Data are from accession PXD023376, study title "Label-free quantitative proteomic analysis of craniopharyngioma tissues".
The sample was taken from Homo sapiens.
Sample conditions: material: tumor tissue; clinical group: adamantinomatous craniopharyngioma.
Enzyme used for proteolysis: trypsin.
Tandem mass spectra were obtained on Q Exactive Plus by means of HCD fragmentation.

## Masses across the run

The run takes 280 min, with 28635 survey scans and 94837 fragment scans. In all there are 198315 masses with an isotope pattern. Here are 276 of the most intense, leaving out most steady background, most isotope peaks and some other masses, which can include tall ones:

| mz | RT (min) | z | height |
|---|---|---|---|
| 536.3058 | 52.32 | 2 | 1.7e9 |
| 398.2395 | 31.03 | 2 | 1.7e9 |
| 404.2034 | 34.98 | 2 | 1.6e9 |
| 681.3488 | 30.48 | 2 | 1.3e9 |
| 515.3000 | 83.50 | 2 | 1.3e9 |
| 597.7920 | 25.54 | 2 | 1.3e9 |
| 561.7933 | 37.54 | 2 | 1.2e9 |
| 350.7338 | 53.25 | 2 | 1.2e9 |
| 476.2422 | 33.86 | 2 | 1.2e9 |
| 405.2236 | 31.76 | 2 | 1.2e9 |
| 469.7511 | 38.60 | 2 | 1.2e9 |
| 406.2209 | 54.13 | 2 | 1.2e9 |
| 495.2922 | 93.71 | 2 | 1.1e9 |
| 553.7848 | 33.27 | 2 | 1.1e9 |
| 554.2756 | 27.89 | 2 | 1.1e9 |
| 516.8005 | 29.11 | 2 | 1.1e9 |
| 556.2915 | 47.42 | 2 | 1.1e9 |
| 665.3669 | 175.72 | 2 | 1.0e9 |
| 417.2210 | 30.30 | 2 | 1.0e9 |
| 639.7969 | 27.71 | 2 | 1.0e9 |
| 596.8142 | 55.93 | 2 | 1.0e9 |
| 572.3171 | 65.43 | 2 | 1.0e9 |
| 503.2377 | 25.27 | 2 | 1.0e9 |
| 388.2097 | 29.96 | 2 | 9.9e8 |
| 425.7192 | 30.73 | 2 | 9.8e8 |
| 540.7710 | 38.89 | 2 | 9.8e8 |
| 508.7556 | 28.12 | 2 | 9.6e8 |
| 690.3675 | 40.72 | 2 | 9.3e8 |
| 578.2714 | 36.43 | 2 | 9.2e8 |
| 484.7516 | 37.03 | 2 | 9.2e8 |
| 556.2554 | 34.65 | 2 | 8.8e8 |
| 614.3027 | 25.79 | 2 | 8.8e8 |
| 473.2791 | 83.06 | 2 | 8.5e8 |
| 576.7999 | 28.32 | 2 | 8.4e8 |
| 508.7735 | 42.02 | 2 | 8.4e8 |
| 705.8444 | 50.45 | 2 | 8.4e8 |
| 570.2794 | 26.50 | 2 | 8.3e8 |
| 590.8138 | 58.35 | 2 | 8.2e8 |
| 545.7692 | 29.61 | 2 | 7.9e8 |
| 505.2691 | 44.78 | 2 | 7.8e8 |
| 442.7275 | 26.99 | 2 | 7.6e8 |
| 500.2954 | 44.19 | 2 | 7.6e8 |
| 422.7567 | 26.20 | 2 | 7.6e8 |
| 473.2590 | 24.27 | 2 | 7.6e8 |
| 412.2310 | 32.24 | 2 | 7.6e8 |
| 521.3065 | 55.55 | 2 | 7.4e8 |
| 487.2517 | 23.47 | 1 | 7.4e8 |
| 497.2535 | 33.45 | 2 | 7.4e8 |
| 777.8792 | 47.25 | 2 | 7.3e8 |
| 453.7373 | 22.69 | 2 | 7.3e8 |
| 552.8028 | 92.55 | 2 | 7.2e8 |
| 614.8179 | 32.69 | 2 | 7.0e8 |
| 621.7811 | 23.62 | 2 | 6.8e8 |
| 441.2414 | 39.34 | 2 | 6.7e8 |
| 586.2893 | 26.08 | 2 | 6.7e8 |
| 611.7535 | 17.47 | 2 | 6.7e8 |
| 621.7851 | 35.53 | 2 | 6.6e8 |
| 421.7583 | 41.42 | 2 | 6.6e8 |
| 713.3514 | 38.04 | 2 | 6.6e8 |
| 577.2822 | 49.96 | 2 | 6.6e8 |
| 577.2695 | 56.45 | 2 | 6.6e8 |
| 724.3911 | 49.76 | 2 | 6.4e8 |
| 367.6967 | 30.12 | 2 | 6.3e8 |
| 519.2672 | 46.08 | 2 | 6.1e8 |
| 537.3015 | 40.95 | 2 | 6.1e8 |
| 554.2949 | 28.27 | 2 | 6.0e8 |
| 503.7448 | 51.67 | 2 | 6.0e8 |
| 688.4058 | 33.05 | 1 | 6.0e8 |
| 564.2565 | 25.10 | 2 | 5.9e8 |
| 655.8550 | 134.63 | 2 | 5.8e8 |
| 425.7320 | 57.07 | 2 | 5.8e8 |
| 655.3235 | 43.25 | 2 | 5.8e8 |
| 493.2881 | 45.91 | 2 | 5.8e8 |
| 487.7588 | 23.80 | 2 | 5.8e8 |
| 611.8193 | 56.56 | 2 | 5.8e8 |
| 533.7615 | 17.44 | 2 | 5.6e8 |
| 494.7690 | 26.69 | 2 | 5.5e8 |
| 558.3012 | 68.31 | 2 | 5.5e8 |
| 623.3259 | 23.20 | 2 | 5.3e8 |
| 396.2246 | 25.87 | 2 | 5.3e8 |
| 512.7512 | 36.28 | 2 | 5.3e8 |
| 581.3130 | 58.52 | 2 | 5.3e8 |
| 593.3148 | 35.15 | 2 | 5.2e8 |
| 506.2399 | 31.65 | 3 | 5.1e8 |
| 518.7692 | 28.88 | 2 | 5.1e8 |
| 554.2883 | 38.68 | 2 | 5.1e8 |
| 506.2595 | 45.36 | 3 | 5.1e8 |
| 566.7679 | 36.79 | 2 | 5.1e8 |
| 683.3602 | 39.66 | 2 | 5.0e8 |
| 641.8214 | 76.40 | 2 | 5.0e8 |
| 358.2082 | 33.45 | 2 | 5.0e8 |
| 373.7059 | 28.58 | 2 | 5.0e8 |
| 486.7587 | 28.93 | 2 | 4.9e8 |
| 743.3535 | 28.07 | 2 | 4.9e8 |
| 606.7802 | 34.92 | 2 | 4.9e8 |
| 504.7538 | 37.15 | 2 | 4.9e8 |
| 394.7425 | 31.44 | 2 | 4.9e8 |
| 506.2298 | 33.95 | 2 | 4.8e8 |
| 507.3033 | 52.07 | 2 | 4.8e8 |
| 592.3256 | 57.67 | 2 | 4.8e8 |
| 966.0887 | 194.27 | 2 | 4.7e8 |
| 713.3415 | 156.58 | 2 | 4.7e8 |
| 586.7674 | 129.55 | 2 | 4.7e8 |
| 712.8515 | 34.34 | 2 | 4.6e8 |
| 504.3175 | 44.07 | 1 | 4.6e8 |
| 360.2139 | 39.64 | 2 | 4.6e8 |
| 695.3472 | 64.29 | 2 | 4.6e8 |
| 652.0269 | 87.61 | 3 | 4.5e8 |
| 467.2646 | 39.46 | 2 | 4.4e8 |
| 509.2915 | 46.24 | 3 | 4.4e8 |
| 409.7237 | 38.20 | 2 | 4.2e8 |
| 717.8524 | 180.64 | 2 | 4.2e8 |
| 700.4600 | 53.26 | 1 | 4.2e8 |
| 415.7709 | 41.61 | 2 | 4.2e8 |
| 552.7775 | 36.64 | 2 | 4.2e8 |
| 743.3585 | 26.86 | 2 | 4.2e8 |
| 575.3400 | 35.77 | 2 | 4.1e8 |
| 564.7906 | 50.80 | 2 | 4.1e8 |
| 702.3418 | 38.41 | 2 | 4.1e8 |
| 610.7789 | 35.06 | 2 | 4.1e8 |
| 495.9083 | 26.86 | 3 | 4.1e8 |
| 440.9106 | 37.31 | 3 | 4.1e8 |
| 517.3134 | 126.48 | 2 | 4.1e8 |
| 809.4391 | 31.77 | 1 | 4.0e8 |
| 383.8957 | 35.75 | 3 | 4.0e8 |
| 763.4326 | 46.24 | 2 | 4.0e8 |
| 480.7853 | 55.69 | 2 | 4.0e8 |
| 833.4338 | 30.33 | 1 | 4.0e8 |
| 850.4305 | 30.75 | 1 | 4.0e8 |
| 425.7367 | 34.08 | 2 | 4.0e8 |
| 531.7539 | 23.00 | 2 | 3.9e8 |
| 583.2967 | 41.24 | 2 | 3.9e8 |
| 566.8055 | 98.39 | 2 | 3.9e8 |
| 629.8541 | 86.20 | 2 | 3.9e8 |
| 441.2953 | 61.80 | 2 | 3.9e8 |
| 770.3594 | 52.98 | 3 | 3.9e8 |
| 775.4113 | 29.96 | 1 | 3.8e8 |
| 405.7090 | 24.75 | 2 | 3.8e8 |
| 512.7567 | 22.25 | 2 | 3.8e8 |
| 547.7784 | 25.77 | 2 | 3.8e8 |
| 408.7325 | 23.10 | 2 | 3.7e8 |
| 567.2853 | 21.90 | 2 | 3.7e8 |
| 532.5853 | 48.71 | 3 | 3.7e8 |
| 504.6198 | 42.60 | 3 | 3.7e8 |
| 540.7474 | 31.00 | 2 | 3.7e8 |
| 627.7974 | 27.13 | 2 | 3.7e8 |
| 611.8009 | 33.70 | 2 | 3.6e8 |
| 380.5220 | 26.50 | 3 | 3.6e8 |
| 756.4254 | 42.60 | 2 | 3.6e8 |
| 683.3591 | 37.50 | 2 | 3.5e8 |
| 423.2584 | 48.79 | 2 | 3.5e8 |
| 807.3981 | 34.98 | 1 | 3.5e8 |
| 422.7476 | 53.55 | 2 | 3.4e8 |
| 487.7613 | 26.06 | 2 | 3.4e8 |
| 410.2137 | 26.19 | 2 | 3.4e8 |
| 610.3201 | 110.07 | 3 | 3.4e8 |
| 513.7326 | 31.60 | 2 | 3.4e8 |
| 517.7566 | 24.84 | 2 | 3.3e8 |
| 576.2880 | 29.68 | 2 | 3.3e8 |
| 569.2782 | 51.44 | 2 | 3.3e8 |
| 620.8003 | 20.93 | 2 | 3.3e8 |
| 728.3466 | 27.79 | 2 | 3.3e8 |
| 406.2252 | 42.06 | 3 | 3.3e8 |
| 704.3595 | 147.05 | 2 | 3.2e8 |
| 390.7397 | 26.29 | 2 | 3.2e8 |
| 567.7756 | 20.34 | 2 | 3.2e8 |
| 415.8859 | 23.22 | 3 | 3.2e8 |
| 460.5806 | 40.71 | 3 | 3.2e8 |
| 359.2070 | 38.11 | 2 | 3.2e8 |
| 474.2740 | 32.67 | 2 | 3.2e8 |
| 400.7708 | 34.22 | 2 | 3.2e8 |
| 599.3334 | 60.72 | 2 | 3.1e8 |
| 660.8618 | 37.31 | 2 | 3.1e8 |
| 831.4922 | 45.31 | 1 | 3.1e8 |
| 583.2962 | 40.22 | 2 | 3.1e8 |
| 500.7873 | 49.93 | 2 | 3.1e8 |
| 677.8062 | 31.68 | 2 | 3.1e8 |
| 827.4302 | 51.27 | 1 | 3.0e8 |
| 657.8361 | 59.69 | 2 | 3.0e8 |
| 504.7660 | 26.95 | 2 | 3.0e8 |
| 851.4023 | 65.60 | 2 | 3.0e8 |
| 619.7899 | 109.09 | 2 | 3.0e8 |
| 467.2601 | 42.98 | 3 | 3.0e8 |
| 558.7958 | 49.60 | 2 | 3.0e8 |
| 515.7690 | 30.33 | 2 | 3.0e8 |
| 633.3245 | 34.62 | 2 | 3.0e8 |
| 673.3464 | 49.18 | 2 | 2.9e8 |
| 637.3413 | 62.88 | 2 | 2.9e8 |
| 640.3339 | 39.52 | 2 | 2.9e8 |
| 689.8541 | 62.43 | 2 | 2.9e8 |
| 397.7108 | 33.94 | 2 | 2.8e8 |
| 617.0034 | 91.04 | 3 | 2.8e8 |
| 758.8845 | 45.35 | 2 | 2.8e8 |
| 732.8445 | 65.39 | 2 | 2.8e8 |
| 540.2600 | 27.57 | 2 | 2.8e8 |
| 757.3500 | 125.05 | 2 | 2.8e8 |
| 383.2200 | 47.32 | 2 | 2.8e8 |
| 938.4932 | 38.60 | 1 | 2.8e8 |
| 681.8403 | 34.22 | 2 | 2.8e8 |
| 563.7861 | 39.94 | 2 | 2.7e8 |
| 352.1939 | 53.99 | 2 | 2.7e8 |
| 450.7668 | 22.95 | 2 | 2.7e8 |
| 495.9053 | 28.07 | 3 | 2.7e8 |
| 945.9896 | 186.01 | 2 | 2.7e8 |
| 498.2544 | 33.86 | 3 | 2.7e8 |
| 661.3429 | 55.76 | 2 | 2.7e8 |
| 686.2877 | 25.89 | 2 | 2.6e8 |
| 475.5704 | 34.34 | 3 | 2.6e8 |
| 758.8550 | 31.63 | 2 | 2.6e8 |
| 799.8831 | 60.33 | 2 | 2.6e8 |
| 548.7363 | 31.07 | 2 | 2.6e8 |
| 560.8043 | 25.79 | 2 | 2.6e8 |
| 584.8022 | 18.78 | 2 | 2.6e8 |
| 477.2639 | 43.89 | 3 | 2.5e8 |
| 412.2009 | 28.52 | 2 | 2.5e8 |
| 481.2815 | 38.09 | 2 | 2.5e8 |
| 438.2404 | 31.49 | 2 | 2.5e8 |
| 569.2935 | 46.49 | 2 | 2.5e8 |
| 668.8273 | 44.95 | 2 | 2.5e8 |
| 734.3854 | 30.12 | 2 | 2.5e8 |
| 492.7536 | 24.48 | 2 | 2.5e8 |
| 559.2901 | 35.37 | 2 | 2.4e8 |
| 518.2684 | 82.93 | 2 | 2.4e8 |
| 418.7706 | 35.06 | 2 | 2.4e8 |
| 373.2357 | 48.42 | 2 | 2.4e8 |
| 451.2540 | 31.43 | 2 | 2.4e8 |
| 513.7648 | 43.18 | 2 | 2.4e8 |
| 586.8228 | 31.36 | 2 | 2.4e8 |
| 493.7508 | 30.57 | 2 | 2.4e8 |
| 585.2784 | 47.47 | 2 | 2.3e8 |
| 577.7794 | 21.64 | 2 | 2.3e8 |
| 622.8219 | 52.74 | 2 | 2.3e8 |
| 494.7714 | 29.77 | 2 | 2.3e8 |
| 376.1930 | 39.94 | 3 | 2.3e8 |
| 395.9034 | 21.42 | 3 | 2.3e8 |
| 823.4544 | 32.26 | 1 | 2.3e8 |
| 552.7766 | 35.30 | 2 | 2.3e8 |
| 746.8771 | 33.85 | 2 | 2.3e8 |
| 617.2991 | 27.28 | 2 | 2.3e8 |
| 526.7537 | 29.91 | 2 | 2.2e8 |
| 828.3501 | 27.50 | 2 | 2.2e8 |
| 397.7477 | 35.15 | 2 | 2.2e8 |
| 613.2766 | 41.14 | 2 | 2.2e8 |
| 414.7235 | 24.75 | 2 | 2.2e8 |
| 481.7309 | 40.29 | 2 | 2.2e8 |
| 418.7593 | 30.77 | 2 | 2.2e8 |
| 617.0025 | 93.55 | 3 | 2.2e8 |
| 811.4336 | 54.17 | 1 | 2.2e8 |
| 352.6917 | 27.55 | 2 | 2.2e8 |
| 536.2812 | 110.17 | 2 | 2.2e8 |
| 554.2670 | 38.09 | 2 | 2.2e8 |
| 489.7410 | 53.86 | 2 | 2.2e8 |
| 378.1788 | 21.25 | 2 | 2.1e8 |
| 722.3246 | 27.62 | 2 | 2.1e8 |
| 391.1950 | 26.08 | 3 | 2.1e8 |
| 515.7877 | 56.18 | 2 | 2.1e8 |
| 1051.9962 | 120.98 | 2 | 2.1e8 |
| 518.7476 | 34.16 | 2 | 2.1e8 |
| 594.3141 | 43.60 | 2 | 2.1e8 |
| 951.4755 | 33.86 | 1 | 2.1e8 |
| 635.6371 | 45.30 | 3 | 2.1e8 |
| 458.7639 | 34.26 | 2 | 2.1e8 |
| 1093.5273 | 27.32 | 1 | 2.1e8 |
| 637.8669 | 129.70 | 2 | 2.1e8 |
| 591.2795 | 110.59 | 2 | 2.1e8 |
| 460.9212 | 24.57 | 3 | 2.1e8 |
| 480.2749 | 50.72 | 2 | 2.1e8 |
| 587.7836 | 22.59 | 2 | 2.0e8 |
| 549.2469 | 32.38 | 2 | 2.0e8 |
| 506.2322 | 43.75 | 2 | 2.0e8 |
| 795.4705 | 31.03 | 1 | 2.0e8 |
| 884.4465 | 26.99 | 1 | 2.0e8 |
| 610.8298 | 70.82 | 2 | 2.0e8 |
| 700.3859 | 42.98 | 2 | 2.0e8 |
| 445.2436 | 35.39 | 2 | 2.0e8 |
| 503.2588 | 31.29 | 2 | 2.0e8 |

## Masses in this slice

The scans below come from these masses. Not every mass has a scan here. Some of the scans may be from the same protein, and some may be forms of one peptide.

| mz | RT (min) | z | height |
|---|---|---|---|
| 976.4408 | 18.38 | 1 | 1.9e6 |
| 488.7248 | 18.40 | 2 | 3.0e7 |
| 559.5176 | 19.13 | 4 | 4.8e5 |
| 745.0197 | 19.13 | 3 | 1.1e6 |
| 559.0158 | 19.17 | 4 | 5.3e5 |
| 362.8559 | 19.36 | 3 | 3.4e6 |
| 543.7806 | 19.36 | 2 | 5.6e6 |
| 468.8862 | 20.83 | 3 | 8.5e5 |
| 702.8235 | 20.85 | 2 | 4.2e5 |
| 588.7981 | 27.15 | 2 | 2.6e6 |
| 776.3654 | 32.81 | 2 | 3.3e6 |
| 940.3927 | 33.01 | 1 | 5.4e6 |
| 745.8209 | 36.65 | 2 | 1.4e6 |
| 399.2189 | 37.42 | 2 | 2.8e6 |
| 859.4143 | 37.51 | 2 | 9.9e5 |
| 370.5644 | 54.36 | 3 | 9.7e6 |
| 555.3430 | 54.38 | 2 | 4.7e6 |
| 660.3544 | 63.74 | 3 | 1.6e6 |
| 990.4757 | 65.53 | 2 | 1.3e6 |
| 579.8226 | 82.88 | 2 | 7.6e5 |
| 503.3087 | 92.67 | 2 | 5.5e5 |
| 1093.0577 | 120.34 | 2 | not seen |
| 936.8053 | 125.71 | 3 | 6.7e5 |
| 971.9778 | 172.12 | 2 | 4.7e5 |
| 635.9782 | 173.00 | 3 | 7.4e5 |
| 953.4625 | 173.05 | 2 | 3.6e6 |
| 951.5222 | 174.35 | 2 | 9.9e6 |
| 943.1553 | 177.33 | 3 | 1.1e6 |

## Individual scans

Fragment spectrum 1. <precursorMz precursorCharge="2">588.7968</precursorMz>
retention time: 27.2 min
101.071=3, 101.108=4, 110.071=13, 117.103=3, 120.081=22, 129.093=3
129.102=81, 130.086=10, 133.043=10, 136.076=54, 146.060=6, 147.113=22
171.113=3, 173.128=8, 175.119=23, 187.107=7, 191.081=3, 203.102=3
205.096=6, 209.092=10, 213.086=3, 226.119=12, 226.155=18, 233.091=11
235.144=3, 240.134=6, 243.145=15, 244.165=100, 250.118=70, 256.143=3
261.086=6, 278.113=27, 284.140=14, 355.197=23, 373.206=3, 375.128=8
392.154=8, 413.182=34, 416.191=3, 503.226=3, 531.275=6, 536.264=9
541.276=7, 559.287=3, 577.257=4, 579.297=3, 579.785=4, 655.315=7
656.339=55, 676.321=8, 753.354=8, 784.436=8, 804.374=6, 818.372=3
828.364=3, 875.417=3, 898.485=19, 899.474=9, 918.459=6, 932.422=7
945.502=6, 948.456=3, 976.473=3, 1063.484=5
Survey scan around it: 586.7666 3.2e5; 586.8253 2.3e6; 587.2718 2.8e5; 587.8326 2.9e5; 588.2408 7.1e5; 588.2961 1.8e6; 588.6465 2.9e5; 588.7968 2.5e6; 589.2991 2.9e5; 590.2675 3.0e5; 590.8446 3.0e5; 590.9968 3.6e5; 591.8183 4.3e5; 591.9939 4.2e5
Peptide matches:
#1 ISTAQVEDTGR - fairly high
Protein: Hemicentin-1 (HMCN1, Q96RW7)
Peaks accounted for:
355.197  b4-H2O
175.119  y1
173.128  a2
676.321  y6
804.374  y7
1063.484  y10
579.785  parent-H2O 2+
577.257  y5
976.473  y9
875.417  y8
373.206  b4
101.071  Q immonium

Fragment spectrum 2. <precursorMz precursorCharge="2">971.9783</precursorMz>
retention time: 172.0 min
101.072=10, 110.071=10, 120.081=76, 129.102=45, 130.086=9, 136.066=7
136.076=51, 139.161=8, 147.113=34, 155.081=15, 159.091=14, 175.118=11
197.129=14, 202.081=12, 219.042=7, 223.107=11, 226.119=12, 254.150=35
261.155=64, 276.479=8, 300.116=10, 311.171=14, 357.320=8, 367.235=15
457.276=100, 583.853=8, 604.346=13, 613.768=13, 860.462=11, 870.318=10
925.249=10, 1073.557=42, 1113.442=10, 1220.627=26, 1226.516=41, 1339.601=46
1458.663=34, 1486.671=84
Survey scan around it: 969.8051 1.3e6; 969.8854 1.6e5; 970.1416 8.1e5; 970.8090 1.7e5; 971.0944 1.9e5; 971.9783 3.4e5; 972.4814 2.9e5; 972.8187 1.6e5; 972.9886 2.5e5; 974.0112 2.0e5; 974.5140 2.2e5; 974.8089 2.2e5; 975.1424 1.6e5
Peptide matches:
#1 C(+39.99)RPQEDTGWLLFPVNK - very low
Protein: Epiplakin (EPPK1, P58107), if the peptide is right
Peaks accounted for:
457.276  y4
1486.671  b12
120.081  F immonium
261.155  y2
1339.601  b11
129.102  y1-H2O
1226.516  b10
147.113  y1
159.091  W immonium
197.129  PV internal
311.171  PVN internal
613.768  b10 2+
604.346  y5
226.119  PQ internal
300.116  b2
101.072  Q immonium
1113.442  b9
130.086  y1-NH3

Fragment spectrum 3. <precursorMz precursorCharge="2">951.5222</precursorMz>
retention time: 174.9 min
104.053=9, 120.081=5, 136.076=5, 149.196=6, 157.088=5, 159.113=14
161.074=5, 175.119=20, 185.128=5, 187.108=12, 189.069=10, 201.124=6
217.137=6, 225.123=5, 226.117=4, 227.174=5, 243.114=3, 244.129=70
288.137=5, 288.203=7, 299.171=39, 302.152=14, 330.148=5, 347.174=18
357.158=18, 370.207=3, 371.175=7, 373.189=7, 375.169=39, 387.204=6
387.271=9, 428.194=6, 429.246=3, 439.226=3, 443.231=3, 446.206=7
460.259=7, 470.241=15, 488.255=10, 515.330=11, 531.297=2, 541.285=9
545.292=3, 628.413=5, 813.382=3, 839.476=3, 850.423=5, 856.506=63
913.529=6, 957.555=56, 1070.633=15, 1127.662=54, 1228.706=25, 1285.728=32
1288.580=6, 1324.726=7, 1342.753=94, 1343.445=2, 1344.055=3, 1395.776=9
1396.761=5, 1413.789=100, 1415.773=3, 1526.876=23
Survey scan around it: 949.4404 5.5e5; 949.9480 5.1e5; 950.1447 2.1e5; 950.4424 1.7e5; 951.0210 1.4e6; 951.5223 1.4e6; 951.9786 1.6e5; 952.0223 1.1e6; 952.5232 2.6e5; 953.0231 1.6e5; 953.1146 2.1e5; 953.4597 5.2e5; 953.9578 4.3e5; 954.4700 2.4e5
Peptide matches: no confident match

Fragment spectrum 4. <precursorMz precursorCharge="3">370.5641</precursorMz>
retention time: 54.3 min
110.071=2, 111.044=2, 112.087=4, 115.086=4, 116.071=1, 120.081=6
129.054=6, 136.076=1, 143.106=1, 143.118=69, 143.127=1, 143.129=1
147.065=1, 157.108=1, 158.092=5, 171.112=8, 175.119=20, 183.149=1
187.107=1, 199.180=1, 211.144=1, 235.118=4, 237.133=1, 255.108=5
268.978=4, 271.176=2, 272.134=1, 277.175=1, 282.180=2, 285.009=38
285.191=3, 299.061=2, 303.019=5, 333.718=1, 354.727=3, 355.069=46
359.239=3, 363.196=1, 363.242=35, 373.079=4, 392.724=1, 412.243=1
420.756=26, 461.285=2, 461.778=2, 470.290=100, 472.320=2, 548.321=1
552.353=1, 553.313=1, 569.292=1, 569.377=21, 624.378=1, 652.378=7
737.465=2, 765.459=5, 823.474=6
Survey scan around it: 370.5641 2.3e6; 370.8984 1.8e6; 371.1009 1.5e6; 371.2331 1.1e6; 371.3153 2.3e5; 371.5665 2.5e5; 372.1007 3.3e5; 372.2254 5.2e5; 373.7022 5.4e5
Peptide matches:
#1 GLVDRPLALR - high
Protein: Epiplakin (EPPK1, P58107)
Peaks accounted for:
470.290  y8 2+
143.118  a2
363.242  y6 2+
420.756  y7 2+
569.377  y5
175.119  y1
171.112  b2
823.474  y7-NH3
158.092  y1-NH3
112.087  R-NH3 immonium
354.727  y6-NH3 2+
359.239  y3
285.191  y5 2+
461.285  y8-H2O 2+
461.778  y8-NH3 2+
271.176  y2-NH3
282.180  PLA internal
472.320  y4
211.144  PL internal
412.243  y7-NH3 2+
183.149  PL-CO internal
157.108  y1-H2O
272.134  DR internal
552.353  y5-NH3

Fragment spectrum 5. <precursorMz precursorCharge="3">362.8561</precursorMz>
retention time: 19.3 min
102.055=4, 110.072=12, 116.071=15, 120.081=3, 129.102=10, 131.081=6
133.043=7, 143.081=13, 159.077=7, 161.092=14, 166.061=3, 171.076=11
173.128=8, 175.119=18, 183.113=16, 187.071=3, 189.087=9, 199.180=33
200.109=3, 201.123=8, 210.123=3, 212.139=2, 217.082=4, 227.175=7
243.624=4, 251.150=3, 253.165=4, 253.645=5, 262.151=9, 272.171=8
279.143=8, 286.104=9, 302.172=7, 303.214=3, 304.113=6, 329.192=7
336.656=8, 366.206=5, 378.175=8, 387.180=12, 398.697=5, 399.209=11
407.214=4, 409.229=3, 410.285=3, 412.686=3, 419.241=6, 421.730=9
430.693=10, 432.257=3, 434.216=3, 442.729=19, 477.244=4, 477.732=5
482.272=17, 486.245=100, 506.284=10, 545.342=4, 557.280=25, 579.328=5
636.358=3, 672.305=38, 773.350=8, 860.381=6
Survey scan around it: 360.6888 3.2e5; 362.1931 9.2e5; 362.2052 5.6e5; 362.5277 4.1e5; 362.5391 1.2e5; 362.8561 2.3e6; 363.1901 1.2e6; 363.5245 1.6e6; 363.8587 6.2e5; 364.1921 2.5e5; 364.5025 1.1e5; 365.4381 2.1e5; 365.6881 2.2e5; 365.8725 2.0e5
Peptide matches:
#1 LLSTDASHSR - high
Protein: Collagen alpha-1(XVII) chain (COL17A1, Q9UMD9)
Peaks accounted for:
486.245  y4
672.305  y6
199.180  a2
557.280  y5
175.119  y1
183.113  LS-H2O internal
161.092  ST-CO internal
110.072  H immonium
387.180  y7 2+
399.209  y3
171.076  ST-H2O internal
430.693  y8 2+
262.151  y2
189.087  ST internal
286.104  STD-H2O internal
773.350  y7
201.123  LS internal
336.656  y6 2+
279.143  y5 2+
378.175  y7-H2O 2+
173.128  LS-CO internal
302.172  LST internal
159.077  AS internal
227.175  b2
304.113  STD internal
131.081  AS-CO internal
860.381  y8
217.082  TD internal
243.624  y4 2+
200.109  y3 2+
187.071  DA internal

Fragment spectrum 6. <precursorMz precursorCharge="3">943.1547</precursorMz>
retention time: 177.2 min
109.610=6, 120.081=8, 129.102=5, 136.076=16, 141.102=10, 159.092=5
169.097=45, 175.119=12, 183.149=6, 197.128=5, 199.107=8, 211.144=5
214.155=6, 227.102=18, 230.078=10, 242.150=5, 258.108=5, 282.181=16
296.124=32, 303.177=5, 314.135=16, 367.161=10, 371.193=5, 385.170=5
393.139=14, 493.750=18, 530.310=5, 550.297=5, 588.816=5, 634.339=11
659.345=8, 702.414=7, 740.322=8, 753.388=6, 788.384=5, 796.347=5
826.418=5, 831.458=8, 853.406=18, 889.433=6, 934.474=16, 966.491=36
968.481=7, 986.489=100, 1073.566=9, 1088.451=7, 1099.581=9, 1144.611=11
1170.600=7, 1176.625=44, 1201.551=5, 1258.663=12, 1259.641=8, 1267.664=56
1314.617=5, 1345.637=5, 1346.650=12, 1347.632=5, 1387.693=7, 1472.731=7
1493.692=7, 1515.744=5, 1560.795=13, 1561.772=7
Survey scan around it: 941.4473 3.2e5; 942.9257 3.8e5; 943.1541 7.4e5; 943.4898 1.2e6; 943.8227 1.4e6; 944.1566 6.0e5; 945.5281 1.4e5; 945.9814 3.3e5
Peptide matches:
#1 DETSGLHLLPLPESAPALPTEEQVQR - high
Protein: Epiplakin (EPPK1, P58107)
Peaks accounted for:
986.489  y8
1267.664  y11
169.097  AP internal
1176.625  b11
966.491  b9
296.124  PES-H2O internal
227.102  PE internal
853.406  b8
493.750  y8 2+
314.135  PES internal
282.181  PAL internal
1560.795  b15
175.119  y1
634.339  y11 2+
141.102  AP-CO internal
1099.581  y9
199.107  PT internal
740.322  b7
659.345  y5
1170.600  y10
968.481  y8-H2O
889.433  y7
183.149  LP-CO internal
530.310  y4
788.384  y6
385.170  PESA internal
550.297  y9 2+
258.108  EQ internal
211.144  LP internal
303.177  y2
826.418  y15 2+
588.816  b11 2+

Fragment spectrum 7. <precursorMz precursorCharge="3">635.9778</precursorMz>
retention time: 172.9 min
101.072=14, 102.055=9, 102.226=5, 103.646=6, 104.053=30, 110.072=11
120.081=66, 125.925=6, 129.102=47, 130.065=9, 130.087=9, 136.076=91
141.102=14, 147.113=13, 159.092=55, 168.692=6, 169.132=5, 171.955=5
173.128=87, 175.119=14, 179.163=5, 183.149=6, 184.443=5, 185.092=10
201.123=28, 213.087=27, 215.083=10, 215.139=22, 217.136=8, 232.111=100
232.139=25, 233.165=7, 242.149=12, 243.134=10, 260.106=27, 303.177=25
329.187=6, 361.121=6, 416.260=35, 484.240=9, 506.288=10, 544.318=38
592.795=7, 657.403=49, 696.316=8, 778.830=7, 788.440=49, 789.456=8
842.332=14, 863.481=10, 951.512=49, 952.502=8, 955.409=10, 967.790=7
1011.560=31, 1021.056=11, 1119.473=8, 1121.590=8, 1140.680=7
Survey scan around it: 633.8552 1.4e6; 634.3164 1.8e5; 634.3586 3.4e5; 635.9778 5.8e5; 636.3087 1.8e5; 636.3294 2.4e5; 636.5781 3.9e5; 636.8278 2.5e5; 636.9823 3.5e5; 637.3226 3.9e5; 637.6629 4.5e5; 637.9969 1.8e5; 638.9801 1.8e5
Peptide matches:
#1 C(+57.02)VPDPDTGLYMLQLAGR - high
Protein: Epiplakin (EPPK1, P58107)
Peaks accounted for:
232.111  a2
136.076  Y immonium
657.403  y6
951.512  y8
788.440  y7
544.318  y5
416.260  y4
104.053  M immonium
260.106  b2
213.087  PD internal
303.177  y3
232.139  y2
101.072  Q immonium
842.332  b8
175.119  y1
242.149  LQ internal
185.092  PD-CO internal
955.409  b9
484.240  PDTGL internal

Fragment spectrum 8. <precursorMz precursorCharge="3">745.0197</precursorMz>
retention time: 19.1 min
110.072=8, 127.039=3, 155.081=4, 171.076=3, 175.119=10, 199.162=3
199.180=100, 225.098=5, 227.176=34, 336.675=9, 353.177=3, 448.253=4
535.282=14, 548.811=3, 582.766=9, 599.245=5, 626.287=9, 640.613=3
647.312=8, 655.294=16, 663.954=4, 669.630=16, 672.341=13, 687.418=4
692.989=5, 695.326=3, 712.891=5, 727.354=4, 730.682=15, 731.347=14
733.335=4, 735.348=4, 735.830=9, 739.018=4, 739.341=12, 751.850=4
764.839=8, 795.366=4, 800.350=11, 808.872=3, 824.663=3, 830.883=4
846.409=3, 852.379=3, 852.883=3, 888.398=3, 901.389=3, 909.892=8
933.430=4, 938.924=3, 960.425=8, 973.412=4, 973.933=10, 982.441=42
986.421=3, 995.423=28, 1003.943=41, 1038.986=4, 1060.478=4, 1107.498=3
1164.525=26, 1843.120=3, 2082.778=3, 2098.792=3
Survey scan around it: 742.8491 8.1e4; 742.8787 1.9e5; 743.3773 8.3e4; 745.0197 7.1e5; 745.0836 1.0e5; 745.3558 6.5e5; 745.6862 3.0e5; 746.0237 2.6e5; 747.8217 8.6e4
Compared with scan 5, this peptide measures about 1146.49 Da heavier. Shared peaks include that scan's b2 and y1. Moved by the same mass, divided by the ion's charge: that scan's y5 2+ to 852.379 (y17 2+ here), y6 2+ to 909.892 (y18 2+ here), y7 2+ to 960.425 (y19 2+ here), y8 2+ to 1003.943 (y20 2+ here).
Peptide matches:
#1 LLSTDASHSR(+0.98)GSSSSSHSSSVR - fairly high
Protein: Collagen alpha-1(XVII) chain (COL17A1, Q9UMD9)
Peaks accounted for:
199.180  a2
1003.943  y20 2+
227.176  b2
995.423  y20-NH3 2+
1164.525  y12
669.630  y20 3+
535.282  y5
672.341  y6
739.341  parent-NH3 3+
175.119  y1
336.675  y6 2+
582.766  y12 2+
110.072  H immonium
764.839  y15-NH3 2+
960.425  y19 2+
909.892  y18 2+
225.098  SH internal
1060.478  y21 2+
933.430  y9
448.253  y4
739.018  parent-H2O 3+
852.883  y17 2+ isotope
1107.498  y11
901.389  y18-NH3 2+
846.409  y8
852.379  y17 2+

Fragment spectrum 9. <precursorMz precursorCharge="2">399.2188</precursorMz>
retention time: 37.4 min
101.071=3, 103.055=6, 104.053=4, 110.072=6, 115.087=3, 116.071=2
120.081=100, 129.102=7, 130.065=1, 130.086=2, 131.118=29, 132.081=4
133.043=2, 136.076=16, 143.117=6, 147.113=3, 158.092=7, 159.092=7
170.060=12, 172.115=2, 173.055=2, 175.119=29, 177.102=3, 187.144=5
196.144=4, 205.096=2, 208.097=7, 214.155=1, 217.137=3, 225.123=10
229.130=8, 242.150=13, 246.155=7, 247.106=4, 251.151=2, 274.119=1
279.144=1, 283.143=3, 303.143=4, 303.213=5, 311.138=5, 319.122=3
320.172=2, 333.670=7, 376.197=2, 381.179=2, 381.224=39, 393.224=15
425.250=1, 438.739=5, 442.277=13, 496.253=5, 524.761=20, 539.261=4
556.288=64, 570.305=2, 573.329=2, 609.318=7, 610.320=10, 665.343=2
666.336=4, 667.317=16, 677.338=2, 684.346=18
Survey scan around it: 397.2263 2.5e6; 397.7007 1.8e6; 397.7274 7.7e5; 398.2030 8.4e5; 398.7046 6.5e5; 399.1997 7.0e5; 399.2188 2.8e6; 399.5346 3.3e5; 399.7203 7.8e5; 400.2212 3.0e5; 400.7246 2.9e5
Peptide matches:
#1 (-17.03)-QLMVPAR - fairly high
Protein: ADAMTS-like protein 2 (ADAMTSL2, Q86TH1)
Peaks accounted for:
556.288  y5-NH3
175.119  y1
442.277  y4
225.123  b2
229.130  y2-NH3
158.092  y1-NH3
246.155  y2
208.097  b2-NH3
104.053  M immonium
101.071  Q immonium
425.250  y4-NH3

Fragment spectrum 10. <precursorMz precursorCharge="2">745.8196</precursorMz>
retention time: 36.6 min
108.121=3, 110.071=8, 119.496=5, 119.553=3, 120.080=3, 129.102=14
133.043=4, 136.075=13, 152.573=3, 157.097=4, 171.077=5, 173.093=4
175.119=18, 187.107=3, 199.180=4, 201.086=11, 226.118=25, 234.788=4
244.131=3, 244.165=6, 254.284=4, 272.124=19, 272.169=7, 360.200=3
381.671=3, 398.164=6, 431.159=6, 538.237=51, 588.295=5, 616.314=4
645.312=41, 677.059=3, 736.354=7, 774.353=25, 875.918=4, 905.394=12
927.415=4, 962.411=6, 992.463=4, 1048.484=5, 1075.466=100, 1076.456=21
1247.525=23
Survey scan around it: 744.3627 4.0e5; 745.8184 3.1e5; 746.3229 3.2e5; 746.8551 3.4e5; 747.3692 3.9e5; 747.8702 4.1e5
Peptide matches:
#1 GSVGDP(+15.99)GMEGPMGQR - fairly high
#2 GSVGDPGM(+15.99)EGPMGQR - very low
Too few site-determining ions to place the modification firmly.
Protein: Collagen alpha-1(XVII) chain (COL17A1, Q9UMD9)
Peaks accounted for, assuming the first:
1075.466  y10
538.237  y10 2+
645.312  y6
774.353  y7
226.118  b3-H2O
1247.525  y12
272.124  VGD internal
175.119  y1
129.102  VG-CO internal
905.394  y8
398.164  b5-H2O
431.159  P(+15.99)GME internal
962.411  y9
588.295  y5
171.077  P(+15.99)G internal
157.097  VG internal
244.131  b3
187.107  SV internal
360.200  y3

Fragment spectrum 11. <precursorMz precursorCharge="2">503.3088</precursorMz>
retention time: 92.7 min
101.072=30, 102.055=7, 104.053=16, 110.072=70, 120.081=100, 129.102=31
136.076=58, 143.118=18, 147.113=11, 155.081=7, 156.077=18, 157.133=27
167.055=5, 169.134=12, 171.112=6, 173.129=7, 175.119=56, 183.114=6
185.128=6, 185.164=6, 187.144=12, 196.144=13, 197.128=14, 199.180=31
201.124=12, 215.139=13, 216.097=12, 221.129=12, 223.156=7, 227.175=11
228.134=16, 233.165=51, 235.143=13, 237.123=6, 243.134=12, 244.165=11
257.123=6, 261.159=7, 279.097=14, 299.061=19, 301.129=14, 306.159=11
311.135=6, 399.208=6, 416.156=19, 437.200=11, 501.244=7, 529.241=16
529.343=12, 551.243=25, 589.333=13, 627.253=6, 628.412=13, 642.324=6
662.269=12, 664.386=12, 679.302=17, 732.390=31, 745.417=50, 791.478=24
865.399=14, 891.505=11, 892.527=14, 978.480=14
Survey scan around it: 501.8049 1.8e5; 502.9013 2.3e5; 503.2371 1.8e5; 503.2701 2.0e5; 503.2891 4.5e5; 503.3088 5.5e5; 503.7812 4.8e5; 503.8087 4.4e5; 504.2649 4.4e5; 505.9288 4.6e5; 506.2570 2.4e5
Peptide matches:
#1 LTYVQLLR - high
Protein: Epiplakin (EPPK1, P58107)
Peaks accounted for:
136.076  Y immonium
175.119  y1
101.072  Q immonium
791.478  y6
197.128  b2-H2O
892.527  y7
628.412  y5
215.139  b2
529.343  y4
187.144  a2

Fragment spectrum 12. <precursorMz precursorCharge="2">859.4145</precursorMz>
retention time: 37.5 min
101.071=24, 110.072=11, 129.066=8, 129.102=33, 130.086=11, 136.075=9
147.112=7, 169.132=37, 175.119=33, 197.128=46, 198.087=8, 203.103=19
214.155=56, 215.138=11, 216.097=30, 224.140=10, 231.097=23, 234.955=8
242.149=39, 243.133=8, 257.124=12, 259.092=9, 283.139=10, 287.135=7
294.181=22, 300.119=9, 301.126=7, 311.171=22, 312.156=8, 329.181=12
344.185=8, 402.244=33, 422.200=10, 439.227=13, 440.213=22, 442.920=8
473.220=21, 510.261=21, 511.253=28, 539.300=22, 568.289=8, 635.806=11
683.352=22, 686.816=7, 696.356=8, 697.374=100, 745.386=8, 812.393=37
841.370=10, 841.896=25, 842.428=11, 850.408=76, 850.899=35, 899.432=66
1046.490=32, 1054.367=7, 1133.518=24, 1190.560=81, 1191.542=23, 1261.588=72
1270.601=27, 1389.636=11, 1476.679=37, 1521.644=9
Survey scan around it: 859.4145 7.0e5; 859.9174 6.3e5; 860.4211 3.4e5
Peptide matches:
#1 QLSQAGSFSDGTHGGLR - high
Protein: Epiplakin (EPPK1, P58107)
Peaks accounted for:
697.374  y7
1190.560  y12
850.408  parent-H2O 2+
1261.588  y13
899.432  y9
214.155  a2
242.149  b2
812.393  y8
1476.679  y15
850.899  parent-NH3 2+
175.119  y1
402.244  y4
1046.490  y10
216.097  SQ internal
511.253  b5-NH3
1133.518  y11
101.071  a1
539.300  y5
311.171  b3-H2O
440.213  b4-NH3
510.261  b5-H2O
439.227  b4-H2O
257.124  QAG internal
329.181  b3
1389.636  y14
110.072  H immonium
224.140  b2-H2O
129.066  AG internal
198.087  SQ-H2O internal
312.156  b3-NH3
287.135  SQA internal
686.816  y14-NH3 2+

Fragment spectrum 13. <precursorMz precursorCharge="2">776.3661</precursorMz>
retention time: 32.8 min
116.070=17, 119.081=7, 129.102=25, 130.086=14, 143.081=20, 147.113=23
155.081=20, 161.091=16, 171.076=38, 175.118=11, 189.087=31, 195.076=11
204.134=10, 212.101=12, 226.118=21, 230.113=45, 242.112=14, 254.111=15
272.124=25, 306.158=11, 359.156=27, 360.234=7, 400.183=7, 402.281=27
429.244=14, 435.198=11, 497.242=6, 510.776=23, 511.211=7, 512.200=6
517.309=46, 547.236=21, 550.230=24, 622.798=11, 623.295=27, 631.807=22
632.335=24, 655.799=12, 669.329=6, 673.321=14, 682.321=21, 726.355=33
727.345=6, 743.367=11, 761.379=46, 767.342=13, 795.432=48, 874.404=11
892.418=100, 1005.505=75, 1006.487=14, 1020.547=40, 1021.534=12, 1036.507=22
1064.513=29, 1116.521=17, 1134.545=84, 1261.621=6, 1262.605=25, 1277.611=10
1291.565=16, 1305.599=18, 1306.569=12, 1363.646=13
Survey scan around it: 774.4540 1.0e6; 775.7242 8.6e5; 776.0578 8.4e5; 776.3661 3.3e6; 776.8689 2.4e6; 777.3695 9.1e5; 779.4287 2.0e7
Peptide matches:
#1 STTQELMEDDRVK - high
Protein: Epiplakin (EPPK1, P58107)
Peaks accounted for:
892.418  y7
1134.545  y9
1005.505  y8
517.309  y4
761.379  y6
230.113  TQ internal
171.076  b2-H2O
189.087  b2
359.156  TQE internal
402.281  y3
623.295  y10-NH3 2+
1262.605  y10
129.102  y1-H2O
272.124  b3-H2O
632.335  y5
147.113  y1
631.807  y10 2+
547.236  b5
161.091  a2
130.086  y1-NH3
673.321  y11-H2O 2+
1363.646  y11
212.101  TQ-H2O internal
1306.569  b11
622.798  y10-H2O 2+
743.367  y6-H2O
874.404  y7-H2O
400.183  b4-H2O

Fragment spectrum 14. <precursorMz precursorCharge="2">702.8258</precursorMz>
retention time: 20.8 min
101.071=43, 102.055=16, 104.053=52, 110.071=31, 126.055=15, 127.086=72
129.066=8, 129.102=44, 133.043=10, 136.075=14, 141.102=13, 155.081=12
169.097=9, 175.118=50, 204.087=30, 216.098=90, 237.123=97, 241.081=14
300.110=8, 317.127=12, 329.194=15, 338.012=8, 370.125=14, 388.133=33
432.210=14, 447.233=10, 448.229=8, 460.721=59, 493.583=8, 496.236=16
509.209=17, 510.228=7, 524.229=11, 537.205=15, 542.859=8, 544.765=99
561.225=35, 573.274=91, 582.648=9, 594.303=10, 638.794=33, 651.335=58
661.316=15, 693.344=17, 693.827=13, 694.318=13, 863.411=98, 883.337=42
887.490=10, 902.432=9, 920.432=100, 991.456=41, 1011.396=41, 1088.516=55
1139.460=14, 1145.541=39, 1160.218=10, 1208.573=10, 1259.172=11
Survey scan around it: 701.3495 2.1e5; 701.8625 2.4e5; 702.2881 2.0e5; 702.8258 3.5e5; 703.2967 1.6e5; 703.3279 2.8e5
Peptide matches:
#1 GAMGPAGPDGHQGPR - high
Protein: Collagen alpha-1(XVII) chain (COL17A1, Q9UMD9)
Peaks accounted for:
920.432  y9
544.765  y11 2+
863.411  y8
573.274  y12 2+
127.086  GP-CO internal
460.721  y9 2+
651.335  y6
1088.516  y11
104.053  M immonium
175.118  y1
101.071  a2
991.456  y10
1145.541  y12
638.794  y13 2+
110.071  H immonium
496.236  y10 2+
329.194  y3
432.210  y8 2+
694.318  parent-NH3 2+
141.102  PA-CO internal
155.081  GP internal
317.127  b4
524.229  b7-H2O
594.303  y5
169.097  PA internal
129.066  b2

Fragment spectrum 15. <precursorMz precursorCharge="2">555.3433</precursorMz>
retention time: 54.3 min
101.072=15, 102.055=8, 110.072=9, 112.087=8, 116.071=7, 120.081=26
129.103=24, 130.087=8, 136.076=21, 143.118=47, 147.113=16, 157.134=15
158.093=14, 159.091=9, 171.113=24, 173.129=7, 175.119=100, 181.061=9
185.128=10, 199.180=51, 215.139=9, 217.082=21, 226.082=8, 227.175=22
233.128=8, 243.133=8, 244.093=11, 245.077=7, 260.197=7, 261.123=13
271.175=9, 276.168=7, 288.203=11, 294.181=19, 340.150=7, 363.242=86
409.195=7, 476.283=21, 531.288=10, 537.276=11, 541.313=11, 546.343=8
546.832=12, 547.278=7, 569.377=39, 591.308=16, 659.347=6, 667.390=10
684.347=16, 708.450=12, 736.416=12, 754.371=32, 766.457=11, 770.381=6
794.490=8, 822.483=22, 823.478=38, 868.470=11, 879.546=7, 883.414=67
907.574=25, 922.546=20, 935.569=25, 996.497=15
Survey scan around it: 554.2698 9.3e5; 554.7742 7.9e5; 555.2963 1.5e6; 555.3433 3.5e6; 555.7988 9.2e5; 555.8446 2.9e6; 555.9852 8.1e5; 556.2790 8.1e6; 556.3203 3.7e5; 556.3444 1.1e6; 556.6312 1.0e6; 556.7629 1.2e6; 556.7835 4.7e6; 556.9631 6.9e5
The same neutral mass as scan 4, at another charge and at about the same time. Recurring here: that scan's b2, y1, y5 and y6 2+.
Peptide matches:
#1 GLVDRPLALR - high
Protein: Epiplakin (EPPK1, P58107)
Peaks accounted for:
175.119  y1
363.242  y6 2+
143.118  a2
569.377  y5
823.478  y7-NH3
907.574  a9
935.569  b9
171.113  b2
822.483  b8
922.546  y8-NH3
157.134  LA-CO internal
158.093  y1-NH3
546.832  parent-NH3 2+
708.450  y6-NH3
541.313  b5
288.203  y2
185.128  LA internal
271.175  y2-NH3
112.087  R-NH3 immonium
546.343  parent-H2O 2+
794.490  a8

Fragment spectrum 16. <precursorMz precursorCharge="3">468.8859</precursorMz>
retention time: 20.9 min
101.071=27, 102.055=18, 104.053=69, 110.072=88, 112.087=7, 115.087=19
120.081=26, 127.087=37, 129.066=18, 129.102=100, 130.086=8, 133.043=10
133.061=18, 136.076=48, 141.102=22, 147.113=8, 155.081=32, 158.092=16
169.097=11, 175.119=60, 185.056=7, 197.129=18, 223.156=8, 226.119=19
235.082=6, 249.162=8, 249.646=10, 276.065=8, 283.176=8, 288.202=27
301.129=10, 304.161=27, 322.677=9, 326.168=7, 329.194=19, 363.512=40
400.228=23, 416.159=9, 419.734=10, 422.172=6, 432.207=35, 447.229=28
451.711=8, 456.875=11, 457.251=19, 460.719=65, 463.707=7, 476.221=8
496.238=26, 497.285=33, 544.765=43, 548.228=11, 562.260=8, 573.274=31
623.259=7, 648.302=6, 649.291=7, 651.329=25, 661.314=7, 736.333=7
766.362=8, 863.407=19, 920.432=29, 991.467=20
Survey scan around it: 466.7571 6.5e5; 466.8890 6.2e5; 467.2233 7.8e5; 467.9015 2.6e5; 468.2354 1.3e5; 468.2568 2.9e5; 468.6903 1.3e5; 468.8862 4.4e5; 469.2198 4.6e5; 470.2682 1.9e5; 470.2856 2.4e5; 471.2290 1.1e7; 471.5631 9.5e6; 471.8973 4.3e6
The same neutral mass as scan 14, at another charge and at about the same time. The peaks in common include that scan's y8, y8 2+, y9, y9 2+, y10, y10 2+, y11 2+ and y12 2+.
Peptide matches:
#1 GAMGPAGPDGHQGPR - high
Protein: Collagen alpha-1(XVII) chain (COL17A1, Q9UMD9)
Peaks accounted for:
110.072  H immonium
104.053  M immonium
460.719  y9 2+
175.119  y1
544.765  y11 2+
127.087  GP-CO internal
432.207  y8 2+
155.081  GP internal
573.274  y12 2+
920.432  y9
101.071  a2
496.238  y10 2+
651.329  y6
141.102  PA-CO internal
991.467  y10
226.119  GPA internal
457.251  y4
863.407  y8
329.194  y3
129.066  b2
158.092  y1-NH3
169.097  PA internal
451.711  y9-H2O 2+
766.362  y7
112.087  R-NH3 immonium
326.168  y6 2+

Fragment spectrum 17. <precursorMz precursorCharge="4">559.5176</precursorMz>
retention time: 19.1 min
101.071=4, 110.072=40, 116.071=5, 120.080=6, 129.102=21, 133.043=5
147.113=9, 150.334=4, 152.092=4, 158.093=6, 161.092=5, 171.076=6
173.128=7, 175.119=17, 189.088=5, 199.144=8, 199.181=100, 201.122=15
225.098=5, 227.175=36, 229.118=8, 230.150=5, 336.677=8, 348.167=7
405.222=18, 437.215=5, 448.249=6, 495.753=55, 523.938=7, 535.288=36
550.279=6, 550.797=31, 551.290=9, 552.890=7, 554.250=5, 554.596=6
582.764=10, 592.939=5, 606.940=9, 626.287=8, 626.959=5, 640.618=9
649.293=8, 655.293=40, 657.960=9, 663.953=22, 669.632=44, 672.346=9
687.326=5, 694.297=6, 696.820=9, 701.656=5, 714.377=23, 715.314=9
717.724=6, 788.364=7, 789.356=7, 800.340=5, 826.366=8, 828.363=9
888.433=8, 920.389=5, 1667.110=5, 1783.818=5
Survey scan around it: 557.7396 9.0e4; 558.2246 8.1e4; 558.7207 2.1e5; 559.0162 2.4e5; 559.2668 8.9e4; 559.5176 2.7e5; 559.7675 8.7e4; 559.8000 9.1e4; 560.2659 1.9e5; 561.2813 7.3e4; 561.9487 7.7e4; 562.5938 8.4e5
Peptide matches:
#1 LLSTDASHSRGSSSSSHSSSVR selected as M+3 - fairly high
Protein: Collagen alpha-1(XVII) chain (COL17A1, Q9UMD9)
Peaks accounted for:
199.181  a2
110.072  H immonium
535.288  y5
227.175  b2
175.119  y1
582.764  y12 2+
672.346  y6
336.677  y6 2+
158.093  y1-NH3
448.249  y4
554.250  y11 2+

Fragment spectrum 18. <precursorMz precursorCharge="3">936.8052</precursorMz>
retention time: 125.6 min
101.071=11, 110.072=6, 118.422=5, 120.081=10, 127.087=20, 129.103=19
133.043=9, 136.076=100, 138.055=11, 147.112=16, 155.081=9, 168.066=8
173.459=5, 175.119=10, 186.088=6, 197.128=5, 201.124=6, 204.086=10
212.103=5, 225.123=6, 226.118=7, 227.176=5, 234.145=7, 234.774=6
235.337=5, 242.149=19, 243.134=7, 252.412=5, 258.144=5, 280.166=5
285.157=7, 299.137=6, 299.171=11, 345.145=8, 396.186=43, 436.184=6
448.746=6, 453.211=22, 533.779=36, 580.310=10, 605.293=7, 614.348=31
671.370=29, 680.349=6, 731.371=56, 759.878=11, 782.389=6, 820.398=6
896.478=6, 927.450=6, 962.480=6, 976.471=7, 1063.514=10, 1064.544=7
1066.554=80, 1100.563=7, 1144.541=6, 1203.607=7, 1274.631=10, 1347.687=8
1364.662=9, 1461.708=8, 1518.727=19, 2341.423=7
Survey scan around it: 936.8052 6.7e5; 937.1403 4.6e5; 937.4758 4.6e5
Peptide matches:
#1 QGLLQGMAYTVQGPP(+15.99)GQP(+15.99)GPQGPP(+15.99)GISK - very low
Protein: Collagen alpha-1(XVII) chain (COL17A1, Q9UMD9), if the peptide is right
Peaks accounted for:
136.076  Y immonium
1066.554  y11
731.371  y15 2+
396.186  QGPP(+15.99) internal
533.779  y11 2+
614.348  y6
671.370  y7
453.211  P(+15.99)GPQG internal
127.087  GP-CO internal
129.103  y1-H2O
1518.727  y16
242.149  LQ internal
147.112  y1
101.071  a1
759.878  y16 2+
299.171  b3
1063.514  b10
580.310  b6-NH3
1364.662  y14
155.081  GP internal
1461.708  y15
1347.687  b13
285.157  VQG internal
226.118  PQ internal
234.145  y2
962.480  b9
896.478  y9
782.389  b8-NH3
448.746  y9 2+
186.088  b2
201.124  TV internal
258.144  GIS internal
227.176  LL internal

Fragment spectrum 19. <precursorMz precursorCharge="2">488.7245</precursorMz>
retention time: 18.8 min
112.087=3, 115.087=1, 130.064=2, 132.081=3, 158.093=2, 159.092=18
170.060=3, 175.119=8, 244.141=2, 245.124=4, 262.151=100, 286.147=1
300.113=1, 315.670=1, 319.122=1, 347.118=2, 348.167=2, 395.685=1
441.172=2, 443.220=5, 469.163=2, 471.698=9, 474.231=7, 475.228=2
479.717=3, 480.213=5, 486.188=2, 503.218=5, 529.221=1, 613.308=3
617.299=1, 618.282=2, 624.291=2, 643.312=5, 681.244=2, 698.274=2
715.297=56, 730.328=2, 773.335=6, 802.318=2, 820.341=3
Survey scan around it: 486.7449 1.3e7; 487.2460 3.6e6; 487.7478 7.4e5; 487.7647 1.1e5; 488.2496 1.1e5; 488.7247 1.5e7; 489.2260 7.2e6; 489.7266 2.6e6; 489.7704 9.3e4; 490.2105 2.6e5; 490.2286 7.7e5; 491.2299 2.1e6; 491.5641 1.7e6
Peptide matches:
#1 WC(+57.02)RPDSR - high
Protein: Keratin-associated protein 1-5 (KRTAP1-5, Q9BYS1) (or a close relative)
Peaks accounted for:
262.151  y2
715.297  b5
159.092  W immonium
175.119  y1
474.231  y4
773.335  y6-NH3
503.218  b3
480.213  parent-NH3 2+
245.124  y2-NH3
112.087  R-NH3 immonium
613.308  y5-NH3
479.717  parent-H2O 2+
347.118  b2
158.093  y1-NH3
698.274  b5-NH3
244.141  y2-H2O
486.188  b3-NH3
475.228  a3
395.685  y6 2+
319.122  a2
315.670  y5 2+
529.221  C(+57.02)RPD internal

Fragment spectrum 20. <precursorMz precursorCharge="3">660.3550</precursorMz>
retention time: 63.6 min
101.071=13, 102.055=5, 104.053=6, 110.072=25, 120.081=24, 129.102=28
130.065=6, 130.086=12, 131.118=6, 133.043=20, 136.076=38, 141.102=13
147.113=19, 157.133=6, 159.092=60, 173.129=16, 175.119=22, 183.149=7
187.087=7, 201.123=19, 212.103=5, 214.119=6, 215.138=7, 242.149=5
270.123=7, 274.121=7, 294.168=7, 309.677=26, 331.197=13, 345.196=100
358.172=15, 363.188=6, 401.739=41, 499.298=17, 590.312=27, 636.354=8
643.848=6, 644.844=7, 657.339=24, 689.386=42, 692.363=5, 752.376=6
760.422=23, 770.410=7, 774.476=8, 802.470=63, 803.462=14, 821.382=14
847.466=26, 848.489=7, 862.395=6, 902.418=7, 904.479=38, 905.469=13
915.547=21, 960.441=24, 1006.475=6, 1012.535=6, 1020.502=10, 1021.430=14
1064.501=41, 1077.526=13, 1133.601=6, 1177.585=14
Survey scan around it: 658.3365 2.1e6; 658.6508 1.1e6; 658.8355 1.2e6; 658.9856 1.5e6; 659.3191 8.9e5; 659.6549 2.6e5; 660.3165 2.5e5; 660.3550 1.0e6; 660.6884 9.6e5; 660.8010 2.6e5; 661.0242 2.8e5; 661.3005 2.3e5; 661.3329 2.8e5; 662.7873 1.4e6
Peptide matches:
#1 HRPQVAIIC(+57.02)GSGLGGLTDK - high
Protein: Purine nucleoside phosphorylase (PNP, P00491)
Peaks accounted for:
345.196  b6 2+
802.470  b7
689.386  b6
401.739  b7 2+
1064.501  y11
904.479  y10
129.102  y1-H2O
590.312  y6
309.677  b5 2+
847.466  y9
110.072  H immonium
760.422  y8
915.547  b8
133.043  C(cam) immonium
147.113  y1
1177.585  y12
101.071  Q immonium
130.086  y1-NH3
774.476  a7
274.121  IC(+57.02) internal
215.138  LT internal
294.168  b2
363.188  y3

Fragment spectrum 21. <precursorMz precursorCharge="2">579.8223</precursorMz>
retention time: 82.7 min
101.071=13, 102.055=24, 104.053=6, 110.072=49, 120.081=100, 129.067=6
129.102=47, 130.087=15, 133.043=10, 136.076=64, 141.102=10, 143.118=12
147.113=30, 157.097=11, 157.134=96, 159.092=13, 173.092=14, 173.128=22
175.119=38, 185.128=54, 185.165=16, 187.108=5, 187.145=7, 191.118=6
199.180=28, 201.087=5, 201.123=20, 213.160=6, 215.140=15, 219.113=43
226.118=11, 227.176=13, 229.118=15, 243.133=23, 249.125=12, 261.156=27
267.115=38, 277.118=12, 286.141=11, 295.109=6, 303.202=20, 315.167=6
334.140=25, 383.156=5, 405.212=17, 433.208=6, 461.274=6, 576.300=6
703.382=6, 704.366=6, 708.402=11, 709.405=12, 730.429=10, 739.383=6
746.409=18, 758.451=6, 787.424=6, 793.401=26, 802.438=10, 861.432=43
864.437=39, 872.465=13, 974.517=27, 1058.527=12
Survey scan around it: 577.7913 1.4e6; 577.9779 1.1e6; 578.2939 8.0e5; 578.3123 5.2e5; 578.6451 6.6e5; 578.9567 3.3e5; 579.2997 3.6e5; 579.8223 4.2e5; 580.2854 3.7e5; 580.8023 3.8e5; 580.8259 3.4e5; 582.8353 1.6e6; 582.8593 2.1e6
Peptide matches:
#1 AILN(+0.98)GIDSINK - high
Protein: Structural maintenance of chromosomes protein 3 (SMC3, Q9UQE7)
Peaks accounted for:
157.134  a2
185.128  b2
129.102  y1-H2O
861.432  y8
147.113  y1
974.517  y9
261.156  y2
746.409  y7
130.087  y1-NH3
286.141  LN(+0.98)G internal
461.274  y4
576.300  y5
315.167  SIN internal

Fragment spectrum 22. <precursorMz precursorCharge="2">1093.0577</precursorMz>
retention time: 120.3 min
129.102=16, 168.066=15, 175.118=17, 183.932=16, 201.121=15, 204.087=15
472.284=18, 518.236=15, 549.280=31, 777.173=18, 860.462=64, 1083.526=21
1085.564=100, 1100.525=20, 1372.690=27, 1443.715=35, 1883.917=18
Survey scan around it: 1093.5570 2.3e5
Peptide matches:
#1 IILNC(+57.02)QATGEPQPTITWSR - fairly high
Protein: Hemicentin-1 (HMCN1, Q96RW7)
Peaks accounted for:
1085.564  y9
860.462  y7
1443.715  y13
549.280  y4
1372.690  y12
1083.526  b10-NH3
1100.525  b10
175.118  y1

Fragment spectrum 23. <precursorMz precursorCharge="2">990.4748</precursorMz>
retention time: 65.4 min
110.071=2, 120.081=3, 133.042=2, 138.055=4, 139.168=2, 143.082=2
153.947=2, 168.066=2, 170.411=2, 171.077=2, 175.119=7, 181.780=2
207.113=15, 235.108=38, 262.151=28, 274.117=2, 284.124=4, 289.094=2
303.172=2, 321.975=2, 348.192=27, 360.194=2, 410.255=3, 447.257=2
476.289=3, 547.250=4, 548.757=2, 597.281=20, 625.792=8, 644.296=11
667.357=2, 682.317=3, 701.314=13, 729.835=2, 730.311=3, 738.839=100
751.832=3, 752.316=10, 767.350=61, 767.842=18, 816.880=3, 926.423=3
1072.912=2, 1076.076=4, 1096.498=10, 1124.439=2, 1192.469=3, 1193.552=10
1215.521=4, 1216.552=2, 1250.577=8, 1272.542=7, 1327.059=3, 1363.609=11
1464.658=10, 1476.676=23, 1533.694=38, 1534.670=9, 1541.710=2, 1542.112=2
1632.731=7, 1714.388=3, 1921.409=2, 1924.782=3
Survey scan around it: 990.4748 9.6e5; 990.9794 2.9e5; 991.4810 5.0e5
Peptide matches:
#1 SFIVGP(+15.99)P(+15.99)GPP(+15.99)GPQGPP(+15.99)GDSR - medium
Protein: Collagen alpha-1(XVII) chain (COL17A1, Q9UMD9), if the peptide is right
Peaks accounted for:
738.839  y15 2+
767.350  y16 2+
1533.694  y16
235.108  b2
262.151  y2
348.192  b3
1476.676  y15
597.281  y12 2+
207.113  a2
701.314  y7
644.296  y6
1363.609  y14
1193.552  y12
1096.498  y11
1250.577  y13
625.792  y13 2+
175.119  y1
547.250  y5
284.124  GP(+15.99)P(+15.99) internal
682.317  y14 2+
816.880  y17 2+
926.423  y9
120.081  F immonium
171.077  GP(+15.99) internal
548.757  y11 2+
729.835  y15-H2O 2+
447.257  b4
143.082  GP(+15.99)-CO internal

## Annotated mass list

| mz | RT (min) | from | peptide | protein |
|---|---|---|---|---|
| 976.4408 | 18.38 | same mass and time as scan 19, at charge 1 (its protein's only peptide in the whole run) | WC(+57.02)RPDSR | KRTAP1-5 (or a close relative) (rests on one peptide) |
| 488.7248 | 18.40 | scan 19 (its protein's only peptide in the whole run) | WC(+57.02)RPDSR | KRTAP1-5 (or a close relative) (rests on one peptide) |
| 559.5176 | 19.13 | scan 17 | LLSTDASHSRGSSSSSHSSSVR selected as M+3 | COL17A1 |
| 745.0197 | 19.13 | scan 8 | LLSTDASHSR(+0.98)GSSSSSHSSSVR | COL17A1 |
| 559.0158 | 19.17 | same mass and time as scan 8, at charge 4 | LLSTDASHSR(+0.98)GSSSSSHSSSVR | COL17A1 |
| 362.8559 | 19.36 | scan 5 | LLSTDASHSR | COL17A1 |
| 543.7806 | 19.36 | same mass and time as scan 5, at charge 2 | LLSTDASHSR | COL17A1 |
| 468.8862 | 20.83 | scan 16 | GAMGPAGPDGHQGPR | COL17A1 |
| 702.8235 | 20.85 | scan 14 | GAMGPAGPDGHQGPR | COL17A1 |
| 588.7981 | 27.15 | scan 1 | ISTAQVEDTGR | HMCN1 |
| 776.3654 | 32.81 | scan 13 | STTQELMEDDRVK | EPPK1 |
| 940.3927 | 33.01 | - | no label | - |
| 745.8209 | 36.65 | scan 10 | GSVGDP(+15.99)GMEGPMGQR (site uncertain) | COL17A1 |
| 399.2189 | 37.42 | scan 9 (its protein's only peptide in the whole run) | (-17.03)-QLMVPAR | ADAMTSL2 (rests on one peptide) |
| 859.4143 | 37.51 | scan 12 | QLSQAGSFSDGTHGGLR | EPPK1 |
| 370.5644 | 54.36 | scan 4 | GLVDRPLALR | EPPK1 |
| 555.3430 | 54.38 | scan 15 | GLVDRPLALR | EPPK1 |
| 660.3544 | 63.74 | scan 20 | HRPQVAIIC(+57.02)GSGLGGLTDK | PNP |
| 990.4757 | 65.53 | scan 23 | SFIVGP(+15.99)P(+15.99)GPP(+15.99)GPQGPP(+15.99)GDSR (uncertain) | COL17A1, if the peptide is right |
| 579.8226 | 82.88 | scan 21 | AILN(+0.98)GIDSINK | SMC3 |
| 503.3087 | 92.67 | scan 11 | LTYVQLLR | EPPK1 |
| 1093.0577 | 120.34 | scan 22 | IILNC(+57.02)QATGEPQPTITWSR | HMCN1 |
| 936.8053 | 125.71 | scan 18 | QGLLQGMAYTVQGPP(+15.99)GQP(+15.99)GPQGPP(+15.99)GISK (only a guess) | COL17A1, if the peptide is right |
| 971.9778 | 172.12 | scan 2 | C(+39.99)RPQEDTGWLLFPVNK (only a guess) | EPPK1, if the peptide is right |
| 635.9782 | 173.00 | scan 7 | C(+57.02)VPDPDTGLYMLQLAGR | EPPK1 |
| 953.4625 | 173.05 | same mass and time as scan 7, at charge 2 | C(+57.02)VPDPDTGLYMLQLAGR | EPPK1 |
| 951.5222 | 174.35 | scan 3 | no label | - |
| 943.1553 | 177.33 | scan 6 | DETSGLHLLPLPESAPALPTEEQVQR | EPPK1 |

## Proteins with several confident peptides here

- Scans 1 and 22: 2 peptides of Hemicentin-1 (HMCN1, Q96RW7). These scans cover residues 3586-3596 and 4457-4475 of its 5635 residues.
- Scans 4, 6, 7, 11, 12, 13 and 15: 6 peptides of Epiplakin (EPPK1, P58107). These scans cover residues 384-393, 431-447, 1105-1130, 2205-2217, 2395-2402 and 2404-2420 of its 5088 residues. Scan 2 may belong here too.
- Scans 5, 8, 10, 14, 16 and 17: 4 peptides of Collagen alpha-1(XVII) chain (COL17A1, Q9UMD9). These scans cover residues 609-623, 740-754 and 1281-1302 of its 1497 residues. Scans 18 and 23 may belong here too.